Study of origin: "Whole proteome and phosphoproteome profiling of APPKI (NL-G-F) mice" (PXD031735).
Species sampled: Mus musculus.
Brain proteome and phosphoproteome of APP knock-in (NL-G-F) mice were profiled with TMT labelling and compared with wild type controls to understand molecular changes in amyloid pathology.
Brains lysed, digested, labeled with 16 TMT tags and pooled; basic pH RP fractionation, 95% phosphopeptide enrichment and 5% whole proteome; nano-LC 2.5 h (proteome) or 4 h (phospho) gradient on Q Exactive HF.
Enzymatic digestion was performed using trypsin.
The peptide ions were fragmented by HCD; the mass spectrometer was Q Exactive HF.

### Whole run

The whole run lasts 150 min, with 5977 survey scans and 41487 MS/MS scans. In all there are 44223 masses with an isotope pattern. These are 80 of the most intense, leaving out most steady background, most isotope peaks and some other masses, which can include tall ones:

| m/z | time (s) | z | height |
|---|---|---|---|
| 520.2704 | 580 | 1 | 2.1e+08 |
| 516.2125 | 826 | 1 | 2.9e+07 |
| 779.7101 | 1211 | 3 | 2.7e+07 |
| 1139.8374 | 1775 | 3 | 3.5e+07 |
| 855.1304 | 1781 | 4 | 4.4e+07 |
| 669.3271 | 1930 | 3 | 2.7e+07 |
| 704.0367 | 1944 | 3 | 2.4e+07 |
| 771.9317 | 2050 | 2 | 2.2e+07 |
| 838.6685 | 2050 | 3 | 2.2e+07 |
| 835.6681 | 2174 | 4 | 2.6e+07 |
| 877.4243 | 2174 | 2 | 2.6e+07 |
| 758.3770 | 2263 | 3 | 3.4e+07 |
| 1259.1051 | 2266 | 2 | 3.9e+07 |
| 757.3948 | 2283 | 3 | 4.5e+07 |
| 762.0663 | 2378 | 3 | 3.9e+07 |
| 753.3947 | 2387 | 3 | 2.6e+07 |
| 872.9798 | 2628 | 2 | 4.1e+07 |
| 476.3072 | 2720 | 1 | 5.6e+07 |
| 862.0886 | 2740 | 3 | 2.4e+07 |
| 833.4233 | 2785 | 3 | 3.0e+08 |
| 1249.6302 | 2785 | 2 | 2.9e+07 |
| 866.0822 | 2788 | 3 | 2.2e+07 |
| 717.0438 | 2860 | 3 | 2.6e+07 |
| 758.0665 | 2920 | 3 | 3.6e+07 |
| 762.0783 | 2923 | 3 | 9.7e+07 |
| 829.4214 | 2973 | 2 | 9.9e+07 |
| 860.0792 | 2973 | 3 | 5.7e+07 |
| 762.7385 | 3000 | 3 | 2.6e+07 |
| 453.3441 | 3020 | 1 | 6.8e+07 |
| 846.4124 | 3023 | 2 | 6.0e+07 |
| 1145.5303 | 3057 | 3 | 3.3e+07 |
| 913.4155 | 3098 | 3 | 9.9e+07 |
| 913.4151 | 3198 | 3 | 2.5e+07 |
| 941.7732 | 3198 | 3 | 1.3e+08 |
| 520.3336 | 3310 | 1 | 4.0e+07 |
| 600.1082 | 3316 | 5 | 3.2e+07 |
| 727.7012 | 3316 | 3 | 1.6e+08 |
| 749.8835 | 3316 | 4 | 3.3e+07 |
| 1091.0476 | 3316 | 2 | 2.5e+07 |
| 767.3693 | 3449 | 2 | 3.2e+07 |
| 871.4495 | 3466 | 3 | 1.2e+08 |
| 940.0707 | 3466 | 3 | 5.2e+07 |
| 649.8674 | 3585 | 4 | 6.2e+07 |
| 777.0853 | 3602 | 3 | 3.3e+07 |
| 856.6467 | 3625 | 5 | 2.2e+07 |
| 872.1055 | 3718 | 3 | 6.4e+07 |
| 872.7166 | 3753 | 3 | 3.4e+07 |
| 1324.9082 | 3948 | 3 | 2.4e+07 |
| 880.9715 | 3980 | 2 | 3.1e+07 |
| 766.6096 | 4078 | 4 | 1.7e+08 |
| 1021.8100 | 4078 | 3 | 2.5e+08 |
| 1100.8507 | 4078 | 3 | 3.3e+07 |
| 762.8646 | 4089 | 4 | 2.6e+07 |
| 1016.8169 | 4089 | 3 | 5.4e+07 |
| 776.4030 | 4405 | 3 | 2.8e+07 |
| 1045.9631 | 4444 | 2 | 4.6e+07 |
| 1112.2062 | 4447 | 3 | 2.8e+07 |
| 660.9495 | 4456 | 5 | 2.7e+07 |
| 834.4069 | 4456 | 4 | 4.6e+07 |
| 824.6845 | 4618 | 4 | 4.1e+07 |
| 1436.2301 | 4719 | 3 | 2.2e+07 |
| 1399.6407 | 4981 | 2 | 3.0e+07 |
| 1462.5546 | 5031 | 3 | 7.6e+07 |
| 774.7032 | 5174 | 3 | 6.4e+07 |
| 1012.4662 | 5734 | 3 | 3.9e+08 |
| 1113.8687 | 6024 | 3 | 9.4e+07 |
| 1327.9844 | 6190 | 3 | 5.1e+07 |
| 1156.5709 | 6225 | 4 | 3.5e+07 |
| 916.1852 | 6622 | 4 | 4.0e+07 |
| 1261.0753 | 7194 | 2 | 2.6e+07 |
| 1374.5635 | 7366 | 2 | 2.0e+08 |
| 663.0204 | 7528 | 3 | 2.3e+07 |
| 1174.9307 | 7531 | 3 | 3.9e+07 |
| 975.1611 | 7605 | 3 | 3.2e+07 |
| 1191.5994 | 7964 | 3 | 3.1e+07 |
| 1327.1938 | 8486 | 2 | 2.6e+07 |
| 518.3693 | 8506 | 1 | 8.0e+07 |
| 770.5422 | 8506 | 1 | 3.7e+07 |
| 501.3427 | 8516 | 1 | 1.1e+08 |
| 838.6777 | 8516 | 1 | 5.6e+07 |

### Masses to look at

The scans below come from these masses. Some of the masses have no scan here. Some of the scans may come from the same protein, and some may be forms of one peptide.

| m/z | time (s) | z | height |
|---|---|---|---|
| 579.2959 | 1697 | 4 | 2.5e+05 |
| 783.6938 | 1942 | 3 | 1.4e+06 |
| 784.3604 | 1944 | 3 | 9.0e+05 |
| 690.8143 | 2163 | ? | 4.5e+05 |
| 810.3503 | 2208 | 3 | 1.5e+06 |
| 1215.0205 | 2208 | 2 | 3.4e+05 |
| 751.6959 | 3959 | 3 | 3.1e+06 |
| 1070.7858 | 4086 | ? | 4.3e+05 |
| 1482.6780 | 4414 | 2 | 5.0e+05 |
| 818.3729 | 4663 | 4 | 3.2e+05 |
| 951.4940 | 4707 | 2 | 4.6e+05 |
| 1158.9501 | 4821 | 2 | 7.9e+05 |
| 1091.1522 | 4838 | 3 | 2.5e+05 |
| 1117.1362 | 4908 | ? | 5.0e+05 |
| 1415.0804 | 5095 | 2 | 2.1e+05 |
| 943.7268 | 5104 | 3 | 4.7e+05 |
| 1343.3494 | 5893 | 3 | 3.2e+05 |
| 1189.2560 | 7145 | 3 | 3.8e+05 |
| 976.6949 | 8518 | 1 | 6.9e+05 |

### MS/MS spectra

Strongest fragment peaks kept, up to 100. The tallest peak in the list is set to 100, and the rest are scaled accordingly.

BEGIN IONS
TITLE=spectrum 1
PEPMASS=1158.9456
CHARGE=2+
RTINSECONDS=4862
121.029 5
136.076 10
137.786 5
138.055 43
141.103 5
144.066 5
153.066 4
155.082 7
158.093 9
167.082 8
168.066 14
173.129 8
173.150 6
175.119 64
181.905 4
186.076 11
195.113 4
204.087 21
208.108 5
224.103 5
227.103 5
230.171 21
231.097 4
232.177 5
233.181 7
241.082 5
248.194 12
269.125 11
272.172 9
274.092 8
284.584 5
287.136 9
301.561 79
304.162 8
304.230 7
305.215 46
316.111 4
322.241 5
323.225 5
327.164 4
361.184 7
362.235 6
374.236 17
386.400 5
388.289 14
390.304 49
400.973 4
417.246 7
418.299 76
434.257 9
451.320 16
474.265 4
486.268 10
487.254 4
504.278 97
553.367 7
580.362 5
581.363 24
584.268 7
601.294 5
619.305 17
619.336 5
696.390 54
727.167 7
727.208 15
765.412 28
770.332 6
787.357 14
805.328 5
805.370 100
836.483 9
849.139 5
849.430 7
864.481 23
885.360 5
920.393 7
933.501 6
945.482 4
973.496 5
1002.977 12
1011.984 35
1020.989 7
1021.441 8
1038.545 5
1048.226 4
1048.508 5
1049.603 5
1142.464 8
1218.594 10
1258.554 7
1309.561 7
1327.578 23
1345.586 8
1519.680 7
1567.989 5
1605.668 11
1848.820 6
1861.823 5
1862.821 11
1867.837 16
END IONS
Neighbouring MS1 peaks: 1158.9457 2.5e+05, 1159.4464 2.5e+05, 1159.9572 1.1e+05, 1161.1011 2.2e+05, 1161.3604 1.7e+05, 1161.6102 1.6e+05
Peptide call: [+304.2071]-LYDS[+79.9663]VS[+79.9663]S[+79.9663]TDGEDSLER
Assignment confidence: favoured, 80%
Alternatives: [+304.2071]-LYDS[+79.9663]VSS[+79.9663]T[+79.9663]DGEDSLER - outside chance, 10%; [+304.2071]-LYDS[+79.9663]VS[+79.9663]ST[+79.9663]DGEDSLER - outside chance, 5%
What each peak is (best match):
mz,ion
175.119,y1
304.162,y2
417.246,y3
504.278,y4
619.305,y5
805.370,y7
920.393,y8
1021.441,y9
418.299,b1
581.363,b2
696.390,b3
158.093,y1-NH3
287.136,y2-NH3
486.268,y4-H2O
487.254,y4-NH3
601.294,y5-H2O
787.357,y7-H2O
765.412,b4-H3PO4
864.481,b5-H3PO4
390.304,a1
553.367,a2
136.076,Y immonium
305.215,tag ion

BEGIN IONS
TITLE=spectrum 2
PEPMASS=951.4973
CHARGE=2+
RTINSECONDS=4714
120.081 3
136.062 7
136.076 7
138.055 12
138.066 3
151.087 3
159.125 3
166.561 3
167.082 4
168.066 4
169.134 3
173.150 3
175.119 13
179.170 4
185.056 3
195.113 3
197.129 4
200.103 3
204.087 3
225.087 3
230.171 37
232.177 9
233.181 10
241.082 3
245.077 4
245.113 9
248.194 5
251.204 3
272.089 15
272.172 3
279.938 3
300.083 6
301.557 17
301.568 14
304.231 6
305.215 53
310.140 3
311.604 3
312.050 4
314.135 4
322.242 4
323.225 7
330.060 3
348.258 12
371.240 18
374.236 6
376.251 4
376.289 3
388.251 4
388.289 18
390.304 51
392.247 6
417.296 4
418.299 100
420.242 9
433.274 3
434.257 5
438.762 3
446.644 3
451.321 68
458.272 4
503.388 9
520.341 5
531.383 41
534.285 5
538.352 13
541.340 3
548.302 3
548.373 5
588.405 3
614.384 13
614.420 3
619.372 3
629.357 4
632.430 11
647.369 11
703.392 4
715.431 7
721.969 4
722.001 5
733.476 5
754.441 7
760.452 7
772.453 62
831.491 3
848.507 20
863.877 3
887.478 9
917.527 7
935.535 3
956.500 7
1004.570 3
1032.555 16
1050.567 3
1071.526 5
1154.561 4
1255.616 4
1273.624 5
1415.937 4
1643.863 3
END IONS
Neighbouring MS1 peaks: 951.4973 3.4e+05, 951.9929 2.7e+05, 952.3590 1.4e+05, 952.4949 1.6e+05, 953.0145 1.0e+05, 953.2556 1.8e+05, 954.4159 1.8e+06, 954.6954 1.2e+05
Peptide call: [+304.2071]-LITTDS[+79.9663]DGTYK[+304.2071]
Assignment confidence: secure, 99%
What each peak is:
mz,ion
451.321,y1
614.384,y2
715.431,y3
772.453,y4
887.478,y5
418.299,b1
531.383,b2
632.430,b3
733.476,b4
848.507,b5
754.441,y4-H2O
956.500,y6-H3PO4
1071.526,y7-H3PO4
1273.624,y9-H3PO4
614.420,b3-H2O
917.527,b6-H3PO4
1032.555,b7-H3PO4
390.304,a1
503.388,a2
136.076,Y immonium
305.215,tag ion

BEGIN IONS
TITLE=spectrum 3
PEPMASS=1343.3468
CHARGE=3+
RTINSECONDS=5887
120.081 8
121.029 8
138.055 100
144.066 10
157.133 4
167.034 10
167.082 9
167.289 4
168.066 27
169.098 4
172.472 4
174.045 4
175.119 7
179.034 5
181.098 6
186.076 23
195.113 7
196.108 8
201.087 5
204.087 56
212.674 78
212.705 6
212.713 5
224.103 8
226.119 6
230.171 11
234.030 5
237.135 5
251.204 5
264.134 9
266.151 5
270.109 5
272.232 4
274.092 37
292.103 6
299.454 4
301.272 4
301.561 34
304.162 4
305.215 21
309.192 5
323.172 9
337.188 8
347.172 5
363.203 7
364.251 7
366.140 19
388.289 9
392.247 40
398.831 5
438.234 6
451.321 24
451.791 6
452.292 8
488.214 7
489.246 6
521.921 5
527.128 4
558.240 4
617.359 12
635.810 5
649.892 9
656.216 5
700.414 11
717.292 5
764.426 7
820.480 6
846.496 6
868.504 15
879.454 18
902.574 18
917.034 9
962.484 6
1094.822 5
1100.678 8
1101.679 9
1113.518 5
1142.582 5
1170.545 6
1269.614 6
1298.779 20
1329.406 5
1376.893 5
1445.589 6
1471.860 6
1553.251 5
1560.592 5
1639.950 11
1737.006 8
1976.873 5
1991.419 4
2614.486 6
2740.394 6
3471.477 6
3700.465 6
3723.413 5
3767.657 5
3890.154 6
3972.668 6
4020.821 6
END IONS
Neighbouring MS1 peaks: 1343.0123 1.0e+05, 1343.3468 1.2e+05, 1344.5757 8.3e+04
Peptide call: [+304.2071]-SPGAFDM[+15.9949]SGVGGSLAESVGS[+79.9663]PPPAATPTPTPPTRK[+304.2071] selected as M+2
Assignment confidence: uncertain, 40%
Alternatives: [+304.2071]-SPGAFDM[+15.9949]SGVGGS[+79.9663]LAESVGSPPPAATPTPTPPTRK[+304.2071] selected as M+2 - outside chance, 30%; [+304.2071]-SPGAFDM[+15.9949]SGVGGSLAES[+79.9663]VGSPPPAATPTPTPPTRK[+304.2071] selected as M+2 - outside chance, 15%
What each peak is (best match):
mz,ion
451.321,y1
902.574,y5
451.791,y5^2
1100.678,y7
1298.779,y9
649.892,y9^2
700.414,y10^2
868.504,y14^2
917.034,y15^2
392.247,b1
617.359,b4
764.426,b5
879.454,b6
1113.518,b8
1170.545,b9
1269.614,b10
2740.394,y25-NH3
364.251,a1
226.119,int. PGA
266.151,int. PPA
337.188,int. PPAA
363.203,int. PPPA
438.234,int. PPAAT
488.214,int. PGAFD
120.081,F immonium
305.215,tag ion
452.292,y5^2 isotope
1101.679,y7 isotope

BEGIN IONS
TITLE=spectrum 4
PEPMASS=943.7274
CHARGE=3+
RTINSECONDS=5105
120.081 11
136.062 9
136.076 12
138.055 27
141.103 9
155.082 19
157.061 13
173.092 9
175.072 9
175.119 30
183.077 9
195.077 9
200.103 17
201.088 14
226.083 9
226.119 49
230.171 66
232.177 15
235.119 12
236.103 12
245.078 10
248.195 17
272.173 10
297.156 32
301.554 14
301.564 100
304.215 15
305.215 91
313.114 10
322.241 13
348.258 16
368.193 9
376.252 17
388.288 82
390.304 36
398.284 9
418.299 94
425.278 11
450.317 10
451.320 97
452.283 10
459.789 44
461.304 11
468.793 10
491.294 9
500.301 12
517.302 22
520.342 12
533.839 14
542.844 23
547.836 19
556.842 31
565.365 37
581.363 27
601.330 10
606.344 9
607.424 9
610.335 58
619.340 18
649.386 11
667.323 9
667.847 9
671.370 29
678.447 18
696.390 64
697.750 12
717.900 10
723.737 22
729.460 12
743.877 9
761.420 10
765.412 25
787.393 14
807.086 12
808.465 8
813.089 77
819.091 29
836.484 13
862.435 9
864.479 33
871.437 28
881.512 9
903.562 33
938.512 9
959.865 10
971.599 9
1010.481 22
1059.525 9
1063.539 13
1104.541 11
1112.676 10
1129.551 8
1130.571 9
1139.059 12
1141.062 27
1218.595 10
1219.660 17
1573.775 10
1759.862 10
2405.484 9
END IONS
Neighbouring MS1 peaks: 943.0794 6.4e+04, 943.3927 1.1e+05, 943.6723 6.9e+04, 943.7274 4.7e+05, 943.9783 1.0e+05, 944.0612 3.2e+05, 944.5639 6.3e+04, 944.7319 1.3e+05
Peptide call: [+304.2071]-LYDS[+79.9663]VS[+79.9663]S[+79.9663]TDGEDS[+79.9663]LERK[+304.2071]
Assignment confidence: outside chance, 35%
Alternatives: [+304.2071]-LYDS[+79.9663]VSS[+79.9663]T[+79.9663]DGEDS[+79.9663]LERK[+304.2071] - outside chance, 30%; [+304.2071]-LYDS[+79.9663]VS[+79.9663]ST[+79.9663]DGEDS[+79.9663]LERK[+304.2071] - outside chance, 25%; [+304.2071]-LYDSVS[+79.9663]S[+79.9663]T[+79.9663]DGEDS[+79.9663]LERK[+304.2071] - outside chance, 10%
What each peak is (best match):
mz,ion
451.320,y1
607.424,y2
304.215,y2^2
425.278,y4^2
418.299,b1
581.363,b2
696.390,b3
459.789,y5-H3PO4^2
517.302,y6-H3PO4^2
1219.660,y8-H3PO4
610.335,y8-H3PO4^2
667.847,y9-H3PO4^2
765.412,b4-H3PO4
864.479,b5-H3PO4
390.304,a1
136.076,Y immonium
305.215,tag ion

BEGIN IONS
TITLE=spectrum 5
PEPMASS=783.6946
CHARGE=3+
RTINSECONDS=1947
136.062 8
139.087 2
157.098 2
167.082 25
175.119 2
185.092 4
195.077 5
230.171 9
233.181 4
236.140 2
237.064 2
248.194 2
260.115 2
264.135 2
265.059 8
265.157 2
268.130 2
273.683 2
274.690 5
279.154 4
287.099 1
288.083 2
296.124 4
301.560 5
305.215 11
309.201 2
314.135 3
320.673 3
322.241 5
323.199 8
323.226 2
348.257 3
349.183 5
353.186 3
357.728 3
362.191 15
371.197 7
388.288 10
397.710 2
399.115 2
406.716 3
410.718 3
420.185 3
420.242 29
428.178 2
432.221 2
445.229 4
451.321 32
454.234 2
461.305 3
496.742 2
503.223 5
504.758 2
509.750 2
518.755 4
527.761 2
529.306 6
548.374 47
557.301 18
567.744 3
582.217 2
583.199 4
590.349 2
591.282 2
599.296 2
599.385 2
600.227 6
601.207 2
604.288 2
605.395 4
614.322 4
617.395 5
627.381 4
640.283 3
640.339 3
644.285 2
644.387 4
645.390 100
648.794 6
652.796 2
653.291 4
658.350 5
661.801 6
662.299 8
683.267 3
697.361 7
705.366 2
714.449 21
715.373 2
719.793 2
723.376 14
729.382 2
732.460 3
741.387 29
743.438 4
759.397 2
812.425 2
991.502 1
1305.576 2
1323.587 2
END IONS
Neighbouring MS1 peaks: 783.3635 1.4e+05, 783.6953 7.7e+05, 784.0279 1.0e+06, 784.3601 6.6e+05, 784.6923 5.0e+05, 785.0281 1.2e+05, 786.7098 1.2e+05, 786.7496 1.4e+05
Peptide call: [+304.2071]-DHTT[+79.9663]PSENGDVPS[+79.9663]PK[+304.2071]
Assignment confidence: probable, 90%
Alternatives: [+304.2071]-DHTTPS[+79.9663]ENGDVPS[+79.9663]PK[+304.2071] - outside chance, 5%
What each peak is (best match):
mz,ion
451.321,y1
548.374,y2
274.690,y2^2
715.373,y3
812.425,y4
406.716,y4^2
599.296,y8^2
420.242,b1
557.301,b2
279.154,b2^2
658.350,b3
420.185,b4^2
719.793,b10^2
617.395,y3-H3PO4
697.361,y3-H2O
309.201,y3-H3PO4^2
349.183,y3-H2O^2
714.449,y4-H3PO4
357.728,y4-H3PO4^2
397.710,y4-H2O^2
504.758,y6-H2O^2
640.339,b3-H2O
320.673,b3-H2O^2
741.387,b4-H3PO4
371.197,b4-H3PO4^2
503.223,b6-H2O^2
527.761,b7-H3PO4^2
567.744,b7-H2O^2
529.306,a2
157.098,int. PS-CO
167.082,int. PS-H2O
185.092,int. PS
237.064,int. PS[+79.9663]-CO
265.059,int. PS[+79.9663]
287.099,int. NGD
296.124,int. PSE-H2O
314.135,int. PSE
428.178,int. PSEN
600.227,int. PSENGD
305.215,tag ion

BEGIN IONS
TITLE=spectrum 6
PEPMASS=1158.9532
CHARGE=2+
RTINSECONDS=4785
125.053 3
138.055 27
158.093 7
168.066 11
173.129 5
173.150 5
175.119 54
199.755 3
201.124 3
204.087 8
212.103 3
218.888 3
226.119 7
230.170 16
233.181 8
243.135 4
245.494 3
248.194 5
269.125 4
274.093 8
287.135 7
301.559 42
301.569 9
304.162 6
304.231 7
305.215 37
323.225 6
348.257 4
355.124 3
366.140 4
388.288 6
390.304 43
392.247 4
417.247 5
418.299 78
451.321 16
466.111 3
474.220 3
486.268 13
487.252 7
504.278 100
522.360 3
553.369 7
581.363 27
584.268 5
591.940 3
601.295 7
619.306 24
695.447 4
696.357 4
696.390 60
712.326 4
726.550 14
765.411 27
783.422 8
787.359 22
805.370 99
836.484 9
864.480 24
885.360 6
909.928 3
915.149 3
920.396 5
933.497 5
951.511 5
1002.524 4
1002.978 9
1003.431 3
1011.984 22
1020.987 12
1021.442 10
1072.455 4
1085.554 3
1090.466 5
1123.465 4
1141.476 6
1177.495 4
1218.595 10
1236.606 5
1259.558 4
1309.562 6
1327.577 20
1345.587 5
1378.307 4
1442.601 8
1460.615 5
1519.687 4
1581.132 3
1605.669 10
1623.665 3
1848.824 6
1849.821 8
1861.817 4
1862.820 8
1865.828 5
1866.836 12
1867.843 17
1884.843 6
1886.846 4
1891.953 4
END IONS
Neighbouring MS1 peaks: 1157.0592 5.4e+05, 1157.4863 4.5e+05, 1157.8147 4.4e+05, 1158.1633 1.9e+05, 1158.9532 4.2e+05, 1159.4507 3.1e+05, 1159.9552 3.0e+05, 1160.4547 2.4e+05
Peptide call: [+304.2071]-LYDS[+79.9663]VS[+79.9663]S[+79.9663]TDGEDSLER
Assignment confidence: uncertain, 40%
Alternatives: [+304.2071]-LYDSVS[+79.9663]S[+79.9663]T[+79.9663]DGEDSLER - outside chance, 35%
What each peak is (best match):
mz,ion
175.119,y1
304.162,y2
417.247,y3
504.278,y4
619.306,y5
805.370,y7
920.396,y8
1021.442,y9
418.299,b1
581.363,b2
696.390,b3
158.093,y1-NH3
287.135,y2-NH3
486.268,y4-H2O
487.252,y4-NH3
601.295,y5-H2O
787.359,y7-H2O
1003.431,y9-H2O
1090.466,y10-H3PO4
765.411,b4-H3PO4
864.480,b5-H3PO4
390.304,a1
553.369,a2
173.129,int. SL-CO
201.124,int. SL
243.135,int. LE
305.215,tag ion

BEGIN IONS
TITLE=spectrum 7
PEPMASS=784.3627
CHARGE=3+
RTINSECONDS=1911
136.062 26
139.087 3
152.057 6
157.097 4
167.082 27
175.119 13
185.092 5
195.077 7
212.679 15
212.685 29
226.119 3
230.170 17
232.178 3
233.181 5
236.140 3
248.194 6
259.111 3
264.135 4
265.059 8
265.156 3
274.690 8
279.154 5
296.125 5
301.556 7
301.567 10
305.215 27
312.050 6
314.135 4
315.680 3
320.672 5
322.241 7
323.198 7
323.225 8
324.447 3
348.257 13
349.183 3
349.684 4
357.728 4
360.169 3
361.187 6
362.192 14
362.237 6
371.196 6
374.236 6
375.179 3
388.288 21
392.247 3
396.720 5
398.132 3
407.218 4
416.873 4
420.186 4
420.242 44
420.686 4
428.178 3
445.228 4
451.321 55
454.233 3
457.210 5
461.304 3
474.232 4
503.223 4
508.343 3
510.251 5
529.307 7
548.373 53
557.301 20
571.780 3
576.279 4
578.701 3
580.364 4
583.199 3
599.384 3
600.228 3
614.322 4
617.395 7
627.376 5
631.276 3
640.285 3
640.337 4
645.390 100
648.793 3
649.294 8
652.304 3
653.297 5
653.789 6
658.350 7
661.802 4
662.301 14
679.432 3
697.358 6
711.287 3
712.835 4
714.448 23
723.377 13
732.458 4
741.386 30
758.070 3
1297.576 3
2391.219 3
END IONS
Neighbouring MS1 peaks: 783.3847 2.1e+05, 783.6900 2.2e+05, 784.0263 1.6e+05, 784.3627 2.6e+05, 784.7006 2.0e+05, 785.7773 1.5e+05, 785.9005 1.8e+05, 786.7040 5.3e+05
Peptide call: [+304.2071]-DHTT[+79.9663]PSENGDVPS[+79.9663]PK[+304.2071] selected as M+2
Assignment confidence: uncertain, 60%
Alternatives: [+304.2071]-DHTT[+79.9663]PS[+79.9663]ENGDVPSPK[+304.2071] selected as M+2 - outside chance, 15%; [+304.2071]-DHT[+79.9663]TPSENGDVPS[+79.9663]PK[+304.2071] selected as M+2 - outside chance, 5%; [+304.2071]-DHTT[+79.9663]PS[+79.9663]EN[+0.9840]GDVPSPK[+304.2071] selected as M+1 - outside chance, 5%
What each peak is (best match):
mz,ion
451.321,y1
548.373,y2
274.690,y2^2
420.242,b1
557.301,b2
279.154,b2^2
658.350,b3
420.186,b4^2
617.395,y3-H3PO4
697.358,y3-H2O
349.183,y3-H2O^2
714.448,y4-H3PO4
357.728,y4-H3PO4^2
640.337,b3-H2O
320.672,b3-H2O^2
741.386,b4-H3PO4
371.196,b4-H3PO4^2
503.223,b6-H2O^2
711.287,b10-NH3^2
392.247,a1
529.307,a2
296.125,int. PSE-H2O
314.135,int. PSE
428.178,int. PSEN
600.228,int. PSENGD
305.215,tag ion
349.684,y3-H2O^2 isotope
420.686,b4^2 isotope

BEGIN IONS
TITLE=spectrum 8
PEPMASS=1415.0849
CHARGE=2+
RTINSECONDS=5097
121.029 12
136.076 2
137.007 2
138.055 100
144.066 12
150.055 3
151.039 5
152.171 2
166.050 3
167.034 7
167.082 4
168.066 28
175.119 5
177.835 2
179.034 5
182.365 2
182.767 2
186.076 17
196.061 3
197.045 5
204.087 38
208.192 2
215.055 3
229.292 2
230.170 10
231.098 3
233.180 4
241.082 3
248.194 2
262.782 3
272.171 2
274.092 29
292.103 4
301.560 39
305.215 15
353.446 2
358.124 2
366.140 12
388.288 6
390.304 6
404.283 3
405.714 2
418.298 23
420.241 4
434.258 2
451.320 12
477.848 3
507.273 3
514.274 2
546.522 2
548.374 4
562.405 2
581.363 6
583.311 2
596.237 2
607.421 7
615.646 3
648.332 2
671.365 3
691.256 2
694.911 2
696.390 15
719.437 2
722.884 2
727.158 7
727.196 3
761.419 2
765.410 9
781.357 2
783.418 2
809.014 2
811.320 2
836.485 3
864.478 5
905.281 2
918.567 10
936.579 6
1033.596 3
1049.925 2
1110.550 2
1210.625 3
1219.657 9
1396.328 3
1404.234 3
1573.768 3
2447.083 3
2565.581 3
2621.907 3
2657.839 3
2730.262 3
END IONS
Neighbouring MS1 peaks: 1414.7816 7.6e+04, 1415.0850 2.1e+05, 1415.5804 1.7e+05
Peptide call: [+304.2071]-LYDSVS[+79.9663]S[+79.9663]T[+79.9663]DGEDS[+79.9663]LERK[+304.2071]
Assignment confidence: outside chance, 30%
Alternatives: [+304.2071]-LYDS[+79.9663]VS[+79.9663]S[+79.9663]TDGEDS[+79.9663]LERK[+304.2071] - outside chance, 25%; [+304.2071]-LYDS[+79.9663]VS[+79.9663]ST[+79.9663]DGEDS[+79.9663]LERK[+304.2071] - outside chance, 20%; [+304.2071]-LYDS[+79.9663]VSS[+79.9663]T[+79.9663]DGEDS[+79.9663]LERK[+304.2071] - outside chance, 15%
What each peak is (best match):
mz,ion
451.320,y1
607.421,y2
418.298,b1
581.363,b2
696.390,b3
783.418,b4
719.437,y3-NH3
918.567,y5-H3PO4
1033.596,y6-H3PO4
1219.657,y8-H3PO4
765.410,b4-H2O
864.478,b5-H2O
390.304,a1
136.076,Y immonium
305.215,tag ion

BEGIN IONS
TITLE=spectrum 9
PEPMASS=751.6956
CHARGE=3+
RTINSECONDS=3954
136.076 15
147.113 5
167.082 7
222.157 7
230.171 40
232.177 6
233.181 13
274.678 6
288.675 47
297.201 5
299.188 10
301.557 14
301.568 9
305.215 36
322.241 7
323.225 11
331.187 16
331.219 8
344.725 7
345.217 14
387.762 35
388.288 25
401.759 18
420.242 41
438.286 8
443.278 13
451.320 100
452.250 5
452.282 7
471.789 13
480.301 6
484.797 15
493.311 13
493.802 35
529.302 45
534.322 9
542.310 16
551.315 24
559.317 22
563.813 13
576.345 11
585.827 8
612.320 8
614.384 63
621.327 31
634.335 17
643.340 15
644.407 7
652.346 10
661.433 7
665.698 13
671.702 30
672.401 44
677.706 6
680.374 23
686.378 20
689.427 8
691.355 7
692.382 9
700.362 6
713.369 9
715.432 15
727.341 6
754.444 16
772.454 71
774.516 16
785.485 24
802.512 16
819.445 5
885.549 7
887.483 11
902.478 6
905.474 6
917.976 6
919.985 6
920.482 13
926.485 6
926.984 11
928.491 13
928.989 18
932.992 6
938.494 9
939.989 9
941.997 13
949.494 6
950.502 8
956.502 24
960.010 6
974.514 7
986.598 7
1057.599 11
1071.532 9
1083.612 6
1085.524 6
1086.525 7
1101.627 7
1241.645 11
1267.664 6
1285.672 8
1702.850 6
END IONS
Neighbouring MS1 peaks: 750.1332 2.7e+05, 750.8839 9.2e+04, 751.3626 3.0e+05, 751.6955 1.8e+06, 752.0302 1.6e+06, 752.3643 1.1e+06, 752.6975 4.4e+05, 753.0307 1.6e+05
Compared with scan 2, the neutral mass is about 351.08 Da heavier. Shared peaks include that scan's y1, y2, y3, y4 and y5.
Peptide call: [+304.2071]-DRLIT[+79.9663]TDS[+79.9663]DGTYK[+304.2071]
Assignment confidence: favoured, 75%
Alternatives: [+304.2071]-DRLITT[+79.9663]DS[+79.9663]DGTYK[+304.2071] - outside chance, 25%
What each peak is (best match):
mz,ion
451.320,y1
614.384,y2
715.432,y3
772.454,y4
887.483,y5
420.242,b1
576.345,b2
288.675,b2^2
689.427,b3
345.217,b3^2
802.512,b4
401.759,b4^2
754.444,y4-H2O
956.502,y6-H3PO4
1071.532,y7-H3PO4
559.317,b2-NH3
672.401,b3-NH3
785.485,b4-NH3
885.549,b5-H3PO4
443.278,b5-H3PO4^2
986.598,b6-H3PO4
493.802,b6-H3PO4^2
1101.627,b7-H3PO4
551.315,b7-H3PO4^2
661.433,a3
774.516,a4
136.076,Y immonium
305.215,tag ion

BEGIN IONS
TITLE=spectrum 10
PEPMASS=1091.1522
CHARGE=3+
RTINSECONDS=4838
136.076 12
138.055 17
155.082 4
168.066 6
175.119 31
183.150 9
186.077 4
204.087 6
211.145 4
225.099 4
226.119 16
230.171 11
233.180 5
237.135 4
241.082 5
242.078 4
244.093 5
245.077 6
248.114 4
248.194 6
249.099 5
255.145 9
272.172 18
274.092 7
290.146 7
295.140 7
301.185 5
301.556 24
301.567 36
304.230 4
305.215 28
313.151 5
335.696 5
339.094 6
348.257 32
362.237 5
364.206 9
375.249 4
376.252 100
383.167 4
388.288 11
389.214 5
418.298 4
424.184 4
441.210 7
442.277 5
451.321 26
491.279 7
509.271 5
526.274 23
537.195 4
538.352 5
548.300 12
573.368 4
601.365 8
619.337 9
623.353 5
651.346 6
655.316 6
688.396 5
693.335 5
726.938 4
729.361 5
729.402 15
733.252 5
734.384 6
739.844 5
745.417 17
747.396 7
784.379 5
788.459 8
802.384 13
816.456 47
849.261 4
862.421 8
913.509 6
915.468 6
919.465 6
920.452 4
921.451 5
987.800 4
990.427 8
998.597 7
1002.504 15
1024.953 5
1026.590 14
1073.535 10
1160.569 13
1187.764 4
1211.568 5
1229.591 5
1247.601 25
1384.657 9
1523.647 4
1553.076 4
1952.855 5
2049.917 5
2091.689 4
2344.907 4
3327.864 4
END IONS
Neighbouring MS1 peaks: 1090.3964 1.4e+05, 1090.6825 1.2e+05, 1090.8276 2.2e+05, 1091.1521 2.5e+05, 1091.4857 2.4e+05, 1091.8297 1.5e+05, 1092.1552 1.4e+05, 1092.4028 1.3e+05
Peptide call: [+304.2071]-APQSGAPLPS[+79.9663]S[+79.9663]GN[+0.9840]EQHSSASIFEHVDR selected as M+1
Assignment confidence: uncertain, 40%
Alternatives: [+304.2071]-APQSGAPLPS[+79.9663]S[+79.9663]GNEQHSSASIFEHVDR selected as M+2 - outside chance, 30%; [+304.2071]-APQSGAPLPS[+79.9663]S[+79.9663]GNEQ[+0.9840]HSSASIFEHVDR selected as M+1 - outside chance, 20%
What each peak is (best match):
mz,ion
175.119,y1
290.146,y2
389.214,y3
526.274,y4
655.316,y5
802.384,y6
915.468,y7
1002.504,y8
1073.535,y9
1160.569,y10
1247.601,y11
1384.657,y12
376.252,b1
601.365,b3
688.396,b4
745.417,b5
816.456,b6
913.509,b7
1026.590,b8
784.379,y6-H2O
1229.591,y11-H2O
348.257,a1
573.368,a3
788.459,a6
998.597,a8
183.150,int. PL-CO
211.145,int. PL
225.099,int. HS
226.119,int. PQ
237.135,int. HV
245.077,int. N[+0.9840]E
295.140,int. PQS-H2O
313.151,int. PQS
383.167,int. HSSA
441.210,int. PQSGA
305.215,tag ion

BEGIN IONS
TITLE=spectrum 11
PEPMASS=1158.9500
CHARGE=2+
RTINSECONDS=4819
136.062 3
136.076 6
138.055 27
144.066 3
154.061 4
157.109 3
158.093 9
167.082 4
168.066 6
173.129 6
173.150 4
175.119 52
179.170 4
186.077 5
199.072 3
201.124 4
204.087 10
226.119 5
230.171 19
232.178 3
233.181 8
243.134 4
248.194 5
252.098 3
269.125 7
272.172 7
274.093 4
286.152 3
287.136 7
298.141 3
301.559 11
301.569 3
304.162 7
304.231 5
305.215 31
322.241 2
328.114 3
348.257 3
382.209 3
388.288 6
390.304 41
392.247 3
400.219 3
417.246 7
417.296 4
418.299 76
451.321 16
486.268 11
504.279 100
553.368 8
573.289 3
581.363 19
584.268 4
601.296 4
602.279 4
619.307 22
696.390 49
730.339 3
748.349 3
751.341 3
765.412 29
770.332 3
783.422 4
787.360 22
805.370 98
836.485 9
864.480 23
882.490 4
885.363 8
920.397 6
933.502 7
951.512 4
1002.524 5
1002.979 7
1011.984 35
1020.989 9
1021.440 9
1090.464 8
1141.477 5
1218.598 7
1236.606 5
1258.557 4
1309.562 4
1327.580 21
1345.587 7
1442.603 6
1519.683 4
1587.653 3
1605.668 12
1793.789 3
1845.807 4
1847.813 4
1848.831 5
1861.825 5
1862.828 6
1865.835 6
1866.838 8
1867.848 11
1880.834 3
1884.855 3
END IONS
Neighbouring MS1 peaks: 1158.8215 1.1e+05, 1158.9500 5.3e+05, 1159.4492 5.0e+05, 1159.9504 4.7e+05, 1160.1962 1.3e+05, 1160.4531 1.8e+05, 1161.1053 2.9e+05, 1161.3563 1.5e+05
Peptide call: [+304.2071]-LYDSVS[+79.9663]S[+79.9663]T[+79.9663]DGEDSLER
Assignment confidence: favoured, 80%
Alternatives: [+304.2071]-LYDS[+79.9663]VS[+79.9663]S[+79.9663]TDGEDSLER - outside chance, 15%
What each peak is (best match):
mz,ion
175.119,y1
304.162,y2
417.246,y3
504.279,y4
619.307,y5
748.349,y6
805.370,y7
920.397,y8
418.299,b1
581.363,b2
696.390,b3
783.422,b4
882.490,b5
157.109,y1-H2O
158.093,y1-NH3
286.152,y2-H2O
287.136,y2-NH3
400.219,y3-NH3
486.268,y4-H2O
601.296,y5-H2O
602.279,y5-NH3
730.339,y6-H2O
787.360,y7-H2O
765.412,b4-H2O
864.480,b5-H2O
951.512,b6-H3PO4
390.304,a1
553.368,a2
173.129,int. SL-CO
201.124,int. SL
243.134,int. LE
136.076,Y immonium
305.215,tag ion

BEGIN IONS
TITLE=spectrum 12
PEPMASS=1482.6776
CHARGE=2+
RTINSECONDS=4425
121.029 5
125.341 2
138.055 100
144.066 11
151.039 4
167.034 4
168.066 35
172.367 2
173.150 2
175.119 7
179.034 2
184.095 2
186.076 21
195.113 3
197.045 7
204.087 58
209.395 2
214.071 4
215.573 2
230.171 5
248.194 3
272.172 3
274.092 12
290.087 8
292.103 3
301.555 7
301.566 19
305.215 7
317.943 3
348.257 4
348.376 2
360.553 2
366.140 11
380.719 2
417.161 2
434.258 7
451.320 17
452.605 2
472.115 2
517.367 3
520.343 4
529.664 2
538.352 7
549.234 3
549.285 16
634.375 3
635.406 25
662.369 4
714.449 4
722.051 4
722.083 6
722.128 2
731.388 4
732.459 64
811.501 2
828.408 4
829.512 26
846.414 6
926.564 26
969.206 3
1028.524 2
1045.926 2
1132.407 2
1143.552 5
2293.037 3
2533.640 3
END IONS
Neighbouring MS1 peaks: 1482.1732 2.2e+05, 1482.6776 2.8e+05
Peptide call: [+304.2071]-EDLS[+79.9663]DVTDEDT[+79.9663]GPAQPPPPSK[+304.2071] selected as M+1
Assignment confidence: favoured, 65%
Alternatives: [+304.2071]-EDLS[+79.9663]DVT[+79.9663]DEDTGPAQPPPPSK[+304.2071] selected as M+1 - outside chance, 20%; [+304.2071]-EDLSDVT[+79.9663]DEDT[+79.9663]GPAQPPPPSK[+304.2071] selected as M+1 - outside chance, 10%
What each peak is (best match):
mz,ion
451.320,y1
538.352,y2
635.406,y3
732.459,y4
829.512,y5
926.564,y6
434.258,b1
549.285,b2
662.369,b3
520.343,y2-H2O
714.449,y4-H2O
811.501,y5-H2O
731.388,b4-H3PO4
846.414,b5-H3PO4
634.375,a3
305.215,tag ion

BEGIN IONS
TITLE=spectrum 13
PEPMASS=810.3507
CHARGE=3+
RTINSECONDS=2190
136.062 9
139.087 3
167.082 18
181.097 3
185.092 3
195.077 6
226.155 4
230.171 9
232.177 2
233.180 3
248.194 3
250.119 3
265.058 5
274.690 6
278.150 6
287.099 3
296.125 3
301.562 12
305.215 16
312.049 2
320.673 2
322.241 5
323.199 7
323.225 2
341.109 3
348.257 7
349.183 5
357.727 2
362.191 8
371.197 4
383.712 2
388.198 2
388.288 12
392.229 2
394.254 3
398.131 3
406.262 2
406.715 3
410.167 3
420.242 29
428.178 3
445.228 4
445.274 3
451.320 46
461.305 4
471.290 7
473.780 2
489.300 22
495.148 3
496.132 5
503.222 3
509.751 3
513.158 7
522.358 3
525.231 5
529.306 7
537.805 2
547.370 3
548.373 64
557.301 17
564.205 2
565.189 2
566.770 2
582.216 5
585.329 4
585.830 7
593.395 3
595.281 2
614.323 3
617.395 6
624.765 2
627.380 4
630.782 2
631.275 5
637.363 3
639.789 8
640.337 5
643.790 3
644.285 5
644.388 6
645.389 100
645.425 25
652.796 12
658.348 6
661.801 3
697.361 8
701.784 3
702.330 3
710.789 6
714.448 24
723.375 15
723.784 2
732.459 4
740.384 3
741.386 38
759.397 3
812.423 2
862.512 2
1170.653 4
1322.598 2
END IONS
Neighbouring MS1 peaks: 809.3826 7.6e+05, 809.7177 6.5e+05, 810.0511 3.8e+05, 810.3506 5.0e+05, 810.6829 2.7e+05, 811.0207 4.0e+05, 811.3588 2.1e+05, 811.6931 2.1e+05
Relative to scan 5, this peptide measures about 79.97 Da heavier. The peaks in common include scan 5's b1, b2, b3, y1, y2, y2^2, y4 and y4^2.
Peptide call: [+304.2071]-DHTT[+79.9663]PS[+79.9663]ENGDVPS[+79.9663]PK[+304.2071]
Assignment confidence: probable, 90%
Alternatives: [+304.2071]-DHT[+79.9663]TPS[+79.9663]ENGDVPS[+79.9663]PK[+304.2071] - outside chance, 5%
What each peak is (best match):
mz,ion
451.320,y1
548.373,y2
274.690,y2^2
812.423,y4
406.715,y4^2
420.242,b1
557.301,b2
658.348,b3
617.395,y3-H3PO4
697.361,y3-H2O
349.183,y3-H2O^2
714.448,y4-H3PO4
357.727,y4-H3PO4^2
640.337,b3-H2O
320.673,b3-H2O^2
741.386,b4-H3PO4
371.197,b4-H3PO4^2
503.222,b6-H3PO4^2
624.765,b8-H3PO4^2
710.789,b10-H3PO4^2
529.306,a2
287.099,int. NGD
305.215,tag ion

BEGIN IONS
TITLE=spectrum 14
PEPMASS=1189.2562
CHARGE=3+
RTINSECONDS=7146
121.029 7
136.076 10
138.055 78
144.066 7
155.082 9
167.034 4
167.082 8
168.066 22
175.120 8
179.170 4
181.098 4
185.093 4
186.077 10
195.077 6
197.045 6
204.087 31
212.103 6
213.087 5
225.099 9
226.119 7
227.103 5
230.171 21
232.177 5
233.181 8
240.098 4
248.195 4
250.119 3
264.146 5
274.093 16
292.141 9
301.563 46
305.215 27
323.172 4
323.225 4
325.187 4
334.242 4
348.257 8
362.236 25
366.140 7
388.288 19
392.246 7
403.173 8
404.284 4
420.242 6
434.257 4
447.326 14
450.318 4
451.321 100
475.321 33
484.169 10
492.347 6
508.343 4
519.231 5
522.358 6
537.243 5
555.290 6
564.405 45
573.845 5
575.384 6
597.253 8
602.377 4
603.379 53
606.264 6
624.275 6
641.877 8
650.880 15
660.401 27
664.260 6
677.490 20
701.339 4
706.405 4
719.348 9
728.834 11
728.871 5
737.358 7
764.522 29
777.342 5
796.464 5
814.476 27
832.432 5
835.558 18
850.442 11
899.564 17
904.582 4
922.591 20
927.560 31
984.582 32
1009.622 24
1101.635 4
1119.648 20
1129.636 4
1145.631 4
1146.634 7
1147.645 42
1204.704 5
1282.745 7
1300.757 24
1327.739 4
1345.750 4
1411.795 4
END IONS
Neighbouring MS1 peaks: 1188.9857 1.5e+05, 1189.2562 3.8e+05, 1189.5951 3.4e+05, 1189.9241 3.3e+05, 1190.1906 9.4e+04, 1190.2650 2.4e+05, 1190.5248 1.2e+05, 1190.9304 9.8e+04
Peptide call: [+304.2071]-GLQGPGLGYPTS[+79.9663]S[+79.9663]TEDLQPGHSSASLIK[+304.2071]
Assignment confidence: uncertain, 45%
Alternatives: [+304.2071]-GLQGPGLGYPTSS[+79.9663]T[+79.9663]EDLQPGHSSASLIK[+304.2071] - outside chance, 25%; [+304.2071]-GLQGPGLGYPTS[+79.9663]ST[+79.9663]EDLQPGHSSASLIK[+304.2071] - outside chance, 15%
What each peak is (best match):
mz,ion
451.321,y1
564.405,y2
677.490,y3
764.522,y4
835.558,y5
922.591,y6
1009.622,y7
573.845,y8^2
1300.757,y10
650.880,y10^2
362.236,b1
475.321,b2
603.379,b3
660.401,b4
814.476,b6
927.560,b7
984.582,b8
1147.645,b9
1345.750,b11
904.582,y6-H2O
1282.745,y10-H2O
641.877,y10-H2O^2
1411.795,y11-NH3
706.405,y11-NH3^2
796.464,b6-H2O
1129.636,b9-H2O
1327.739,b11-H2O
334.242,a1
447.326,a2
575.384,a3
899.564,a7
1119.648,a9
155.082,int. GP
212.103,int. GPG
225.099,int. HS
226.119,int. QP
292.141,int. PGH
325.187,int. GPGL
537.243,int. PGHSSA
136.076,Y immonium
305.215,tag ion

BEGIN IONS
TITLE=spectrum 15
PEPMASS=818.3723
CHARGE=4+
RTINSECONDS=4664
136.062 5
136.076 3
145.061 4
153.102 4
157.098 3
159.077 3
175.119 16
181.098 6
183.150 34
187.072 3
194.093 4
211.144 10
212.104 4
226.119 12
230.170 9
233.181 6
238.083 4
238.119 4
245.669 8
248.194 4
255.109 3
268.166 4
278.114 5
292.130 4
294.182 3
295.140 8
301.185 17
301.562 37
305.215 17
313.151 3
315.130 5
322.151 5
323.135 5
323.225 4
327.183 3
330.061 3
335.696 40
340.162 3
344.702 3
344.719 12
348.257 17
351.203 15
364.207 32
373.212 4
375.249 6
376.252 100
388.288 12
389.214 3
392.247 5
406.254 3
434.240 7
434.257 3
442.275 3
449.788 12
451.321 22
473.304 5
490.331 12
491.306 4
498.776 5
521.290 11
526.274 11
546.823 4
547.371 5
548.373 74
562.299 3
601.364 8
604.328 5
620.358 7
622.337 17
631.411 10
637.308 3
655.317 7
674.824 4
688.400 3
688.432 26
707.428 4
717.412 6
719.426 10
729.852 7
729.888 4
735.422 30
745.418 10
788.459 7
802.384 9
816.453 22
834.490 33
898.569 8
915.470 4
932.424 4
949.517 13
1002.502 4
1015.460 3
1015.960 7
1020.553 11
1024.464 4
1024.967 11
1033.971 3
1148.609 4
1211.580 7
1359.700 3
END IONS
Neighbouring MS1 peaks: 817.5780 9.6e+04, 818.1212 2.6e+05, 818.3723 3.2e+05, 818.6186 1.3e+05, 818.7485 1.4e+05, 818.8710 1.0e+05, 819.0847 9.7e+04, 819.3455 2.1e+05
Peptide call: [+304.2071]-APQSGAPLPSSGNEQHS[+79.9663]S[+79.9663]ASIFEHVDR selected as M+1
Assignment confidence: uncertain, 40%
Alternatives: [+304.2071]-APQSGAPLPS[+79.9663]SGNEQHS[+79.9663]SASIFEHVDR selected as M+1 - outside chance, 15%; [+304.2071]-APQSGAPLPSS[+79.9663]GNEQHS[+79.9663]SASIFEHVDR selected as M+1 - outside chance, 15%; [+304.2071]-APQSGAPLPS[+79.9663]S[+79.9663]GNEQHSSASIFEHVDR selected as M+1 - outside chance, 10%
What each peak is (best match):
mz,ion
175.119,y1
389.214,y3
526.274,y4
655.317,y5
802.384,y6
915.470,y7
1002.502,y8
376.252,b1
473.304,b2
601.364,b3
688.400,b4
745.418,b5
816.453,b6
1015.460,b17^2
637.308,y5-H2O
348.257,a1
788.459,a6
226.119,int. GAP
295.140,int. PQS-H2O
313.151,int. PQS
305.215,tag ion
1015.960,b17^2 isotope

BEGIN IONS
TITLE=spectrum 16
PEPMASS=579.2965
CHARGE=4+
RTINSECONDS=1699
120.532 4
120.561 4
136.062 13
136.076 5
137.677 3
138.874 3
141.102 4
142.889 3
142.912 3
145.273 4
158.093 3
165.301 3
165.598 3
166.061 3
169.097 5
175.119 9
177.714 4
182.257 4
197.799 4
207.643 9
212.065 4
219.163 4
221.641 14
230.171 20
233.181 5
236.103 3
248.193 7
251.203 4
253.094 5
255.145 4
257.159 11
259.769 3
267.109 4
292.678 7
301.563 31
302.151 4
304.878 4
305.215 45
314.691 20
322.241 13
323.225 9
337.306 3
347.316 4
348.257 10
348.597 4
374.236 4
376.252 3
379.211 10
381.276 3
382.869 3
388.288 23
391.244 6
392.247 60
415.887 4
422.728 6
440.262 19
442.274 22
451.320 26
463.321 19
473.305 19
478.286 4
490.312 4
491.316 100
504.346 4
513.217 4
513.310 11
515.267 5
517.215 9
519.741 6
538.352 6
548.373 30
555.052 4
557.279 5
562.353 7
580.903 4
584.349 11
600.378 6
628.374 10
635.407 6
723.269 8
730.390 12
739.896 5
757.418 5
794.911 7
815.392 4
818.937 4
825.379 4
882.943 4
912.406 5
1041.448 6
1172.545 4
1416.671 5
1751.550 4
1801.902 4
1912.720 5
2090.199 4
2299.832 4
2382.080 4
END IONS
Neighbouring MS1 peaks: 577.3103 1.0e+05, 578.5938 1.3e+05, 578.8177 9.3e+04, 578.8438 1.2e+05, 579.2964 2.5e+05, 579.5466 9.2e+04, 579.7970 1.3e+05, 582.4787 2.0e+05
Peptide call: [+304.2071]-SVHESGQNHRYS[+79.9663]PK[+304.2071]
Assignment confidence: probable, 90%
Alternatives: [+304.2071]-SVHES[+79.9663]GQNHRYSPK[+304.2071] - outside chance, 5%
What each peak is (best match):
mz,ion
451.320,y1
548.373,y2
392.247,b1
491.316,b2
628.374,b3
314.691,b3^2
757.418,b4
379.211,b4^2
422.728,b5^2
515.267,b7^2
730.390,y10-H3PO4^2
794.911,y11-H3PO4^2
473.305,b2-H2O
463.321,a2
600.378,a3
136.076,Y immonium
305.215,tag ion

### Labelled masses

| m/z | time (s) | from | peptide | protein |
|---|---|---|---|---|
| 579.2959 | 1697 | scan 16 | [+304.2071]-SVHESGQNHRYS[+79.9663]PK[+304.2071] (site uncertain) | Ppp1r9a |
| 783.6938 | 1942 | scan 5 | [+304.2071]-DHTT[+79.9663]PSENGDVPS[+79.9663]PK[+304.2071] (site uncertain) | Kiaa1549 |
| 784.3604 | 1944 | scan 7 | [+304.2071]-DHTT[+79.9663]PSENGDVPS[+79.9663]PK[+304.2071] selected as M+2 (modification uncertain) | Kiaa1549 |
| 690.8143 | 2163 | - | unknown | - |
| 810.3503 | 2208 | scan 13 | [+304.2071]-DHTT[+79.9663]PS[+79.9663]ENGDVPS[+79.9663]PK[+304.2071] (site uncertain) | Kiaa1549 |
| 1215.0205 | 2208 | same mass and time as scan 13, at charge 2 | [+304.2071]-DHTT[+79.9663]PS[+79.9663]ENGDVPS[+79.9663]PK[+304.2071] (site uncertain) | Kiaa1549 |
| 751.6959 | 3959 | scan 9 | [+304.2071]-DRLIT[+79.9663]TDS[+79.9663]DGTYK[+304.2071] (site uncertain) | Kiaa1549 |
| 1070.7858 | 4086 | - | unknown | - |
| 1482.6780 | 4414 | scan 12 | [+304.2071]-EDLS[+79.9663]DVTDEDT[+79.9663]GPAQPPPPSK[+304.2071] selected as M+1 (site uncertain) | Rabl6 |
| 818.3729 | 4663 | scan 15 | [+304.2071]-APQSGAPLPSSGNEQHS[+79.9663]S[+79.9663]ASIFEHVDR selected as M+1 (only a guess) | Kiaa1549, if the peptide is right |
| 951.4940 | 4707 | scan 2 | [+304.2071]-LITTDS[+79.9663]DGTYK[+304.2071] | Kiaa1549 |
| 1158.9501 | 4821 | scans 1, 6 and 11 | [+304.2071]-LYDS[+79.9663]VS[+79.9663]S[+79.9663]TDGEDSLER (site uncertain) | Ppp1r9a |
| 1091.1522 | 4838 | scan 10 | [+304.2071]-APQSGAPLPS[+79.9663]S[+79.9663]GN[+0.9840]EQHSSASIFEHVDR selected as M+1 (uncertain) | Kiaa1549 |
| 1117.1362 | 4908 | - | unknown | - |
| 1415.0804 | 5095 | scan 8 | [+304.2071]-LYDSVS[+79.9663]S[+79.9663]T[+79.9663]DGEDS[+79.9663]LERK[+304.2071] (site uncertain) | Ppp1r9a |
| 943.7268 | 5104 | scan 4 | [+304.2071]-LYDS[+79.9663]VS[+79.9663]S[+79.9663]TDGEDS[+79.9663]LERK[+304.2071] (site uncertain) | Ppp1r9a |
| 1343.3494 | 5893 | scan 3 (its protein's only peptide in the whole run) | [+304.2071]-SPGAFDM[+15.9949]SGVGGSLAESVGS[+79.9663]PPPAATPTPTPPTRK[+304.2071] selected as M+2 (site uncertain) | Epn1 (rests on one peptide) |
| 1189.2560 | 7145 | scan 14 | [+304.2071]-GLQGPGLGYPTS[+79.9663]S[+79.9663]TEDLQPGHSSASLIK[+304.2071] (site uncertain) | Kiaa1549 |
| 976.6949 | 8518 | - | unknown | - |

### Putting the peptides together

- Scans 1, 4, 8, 11 and 16: 3 peptides of Neurabin-1 (Ppp1r9a, H3BJD6). These scans cover residues 149-162 and 904-920 of its 1292 residues. Scan 6 may belong here too.
- Scans 2, 5, 7, 9, 10, 13 and 14: 5 peptides of UPF0606 protein KIAA1549 (Kiaa1549, Q68FD9). These scans cover residues 1372-1386, 1434-1460, 1606-1618 and 1892-1919 of its 1940 residues. Scan 15 may belong here too.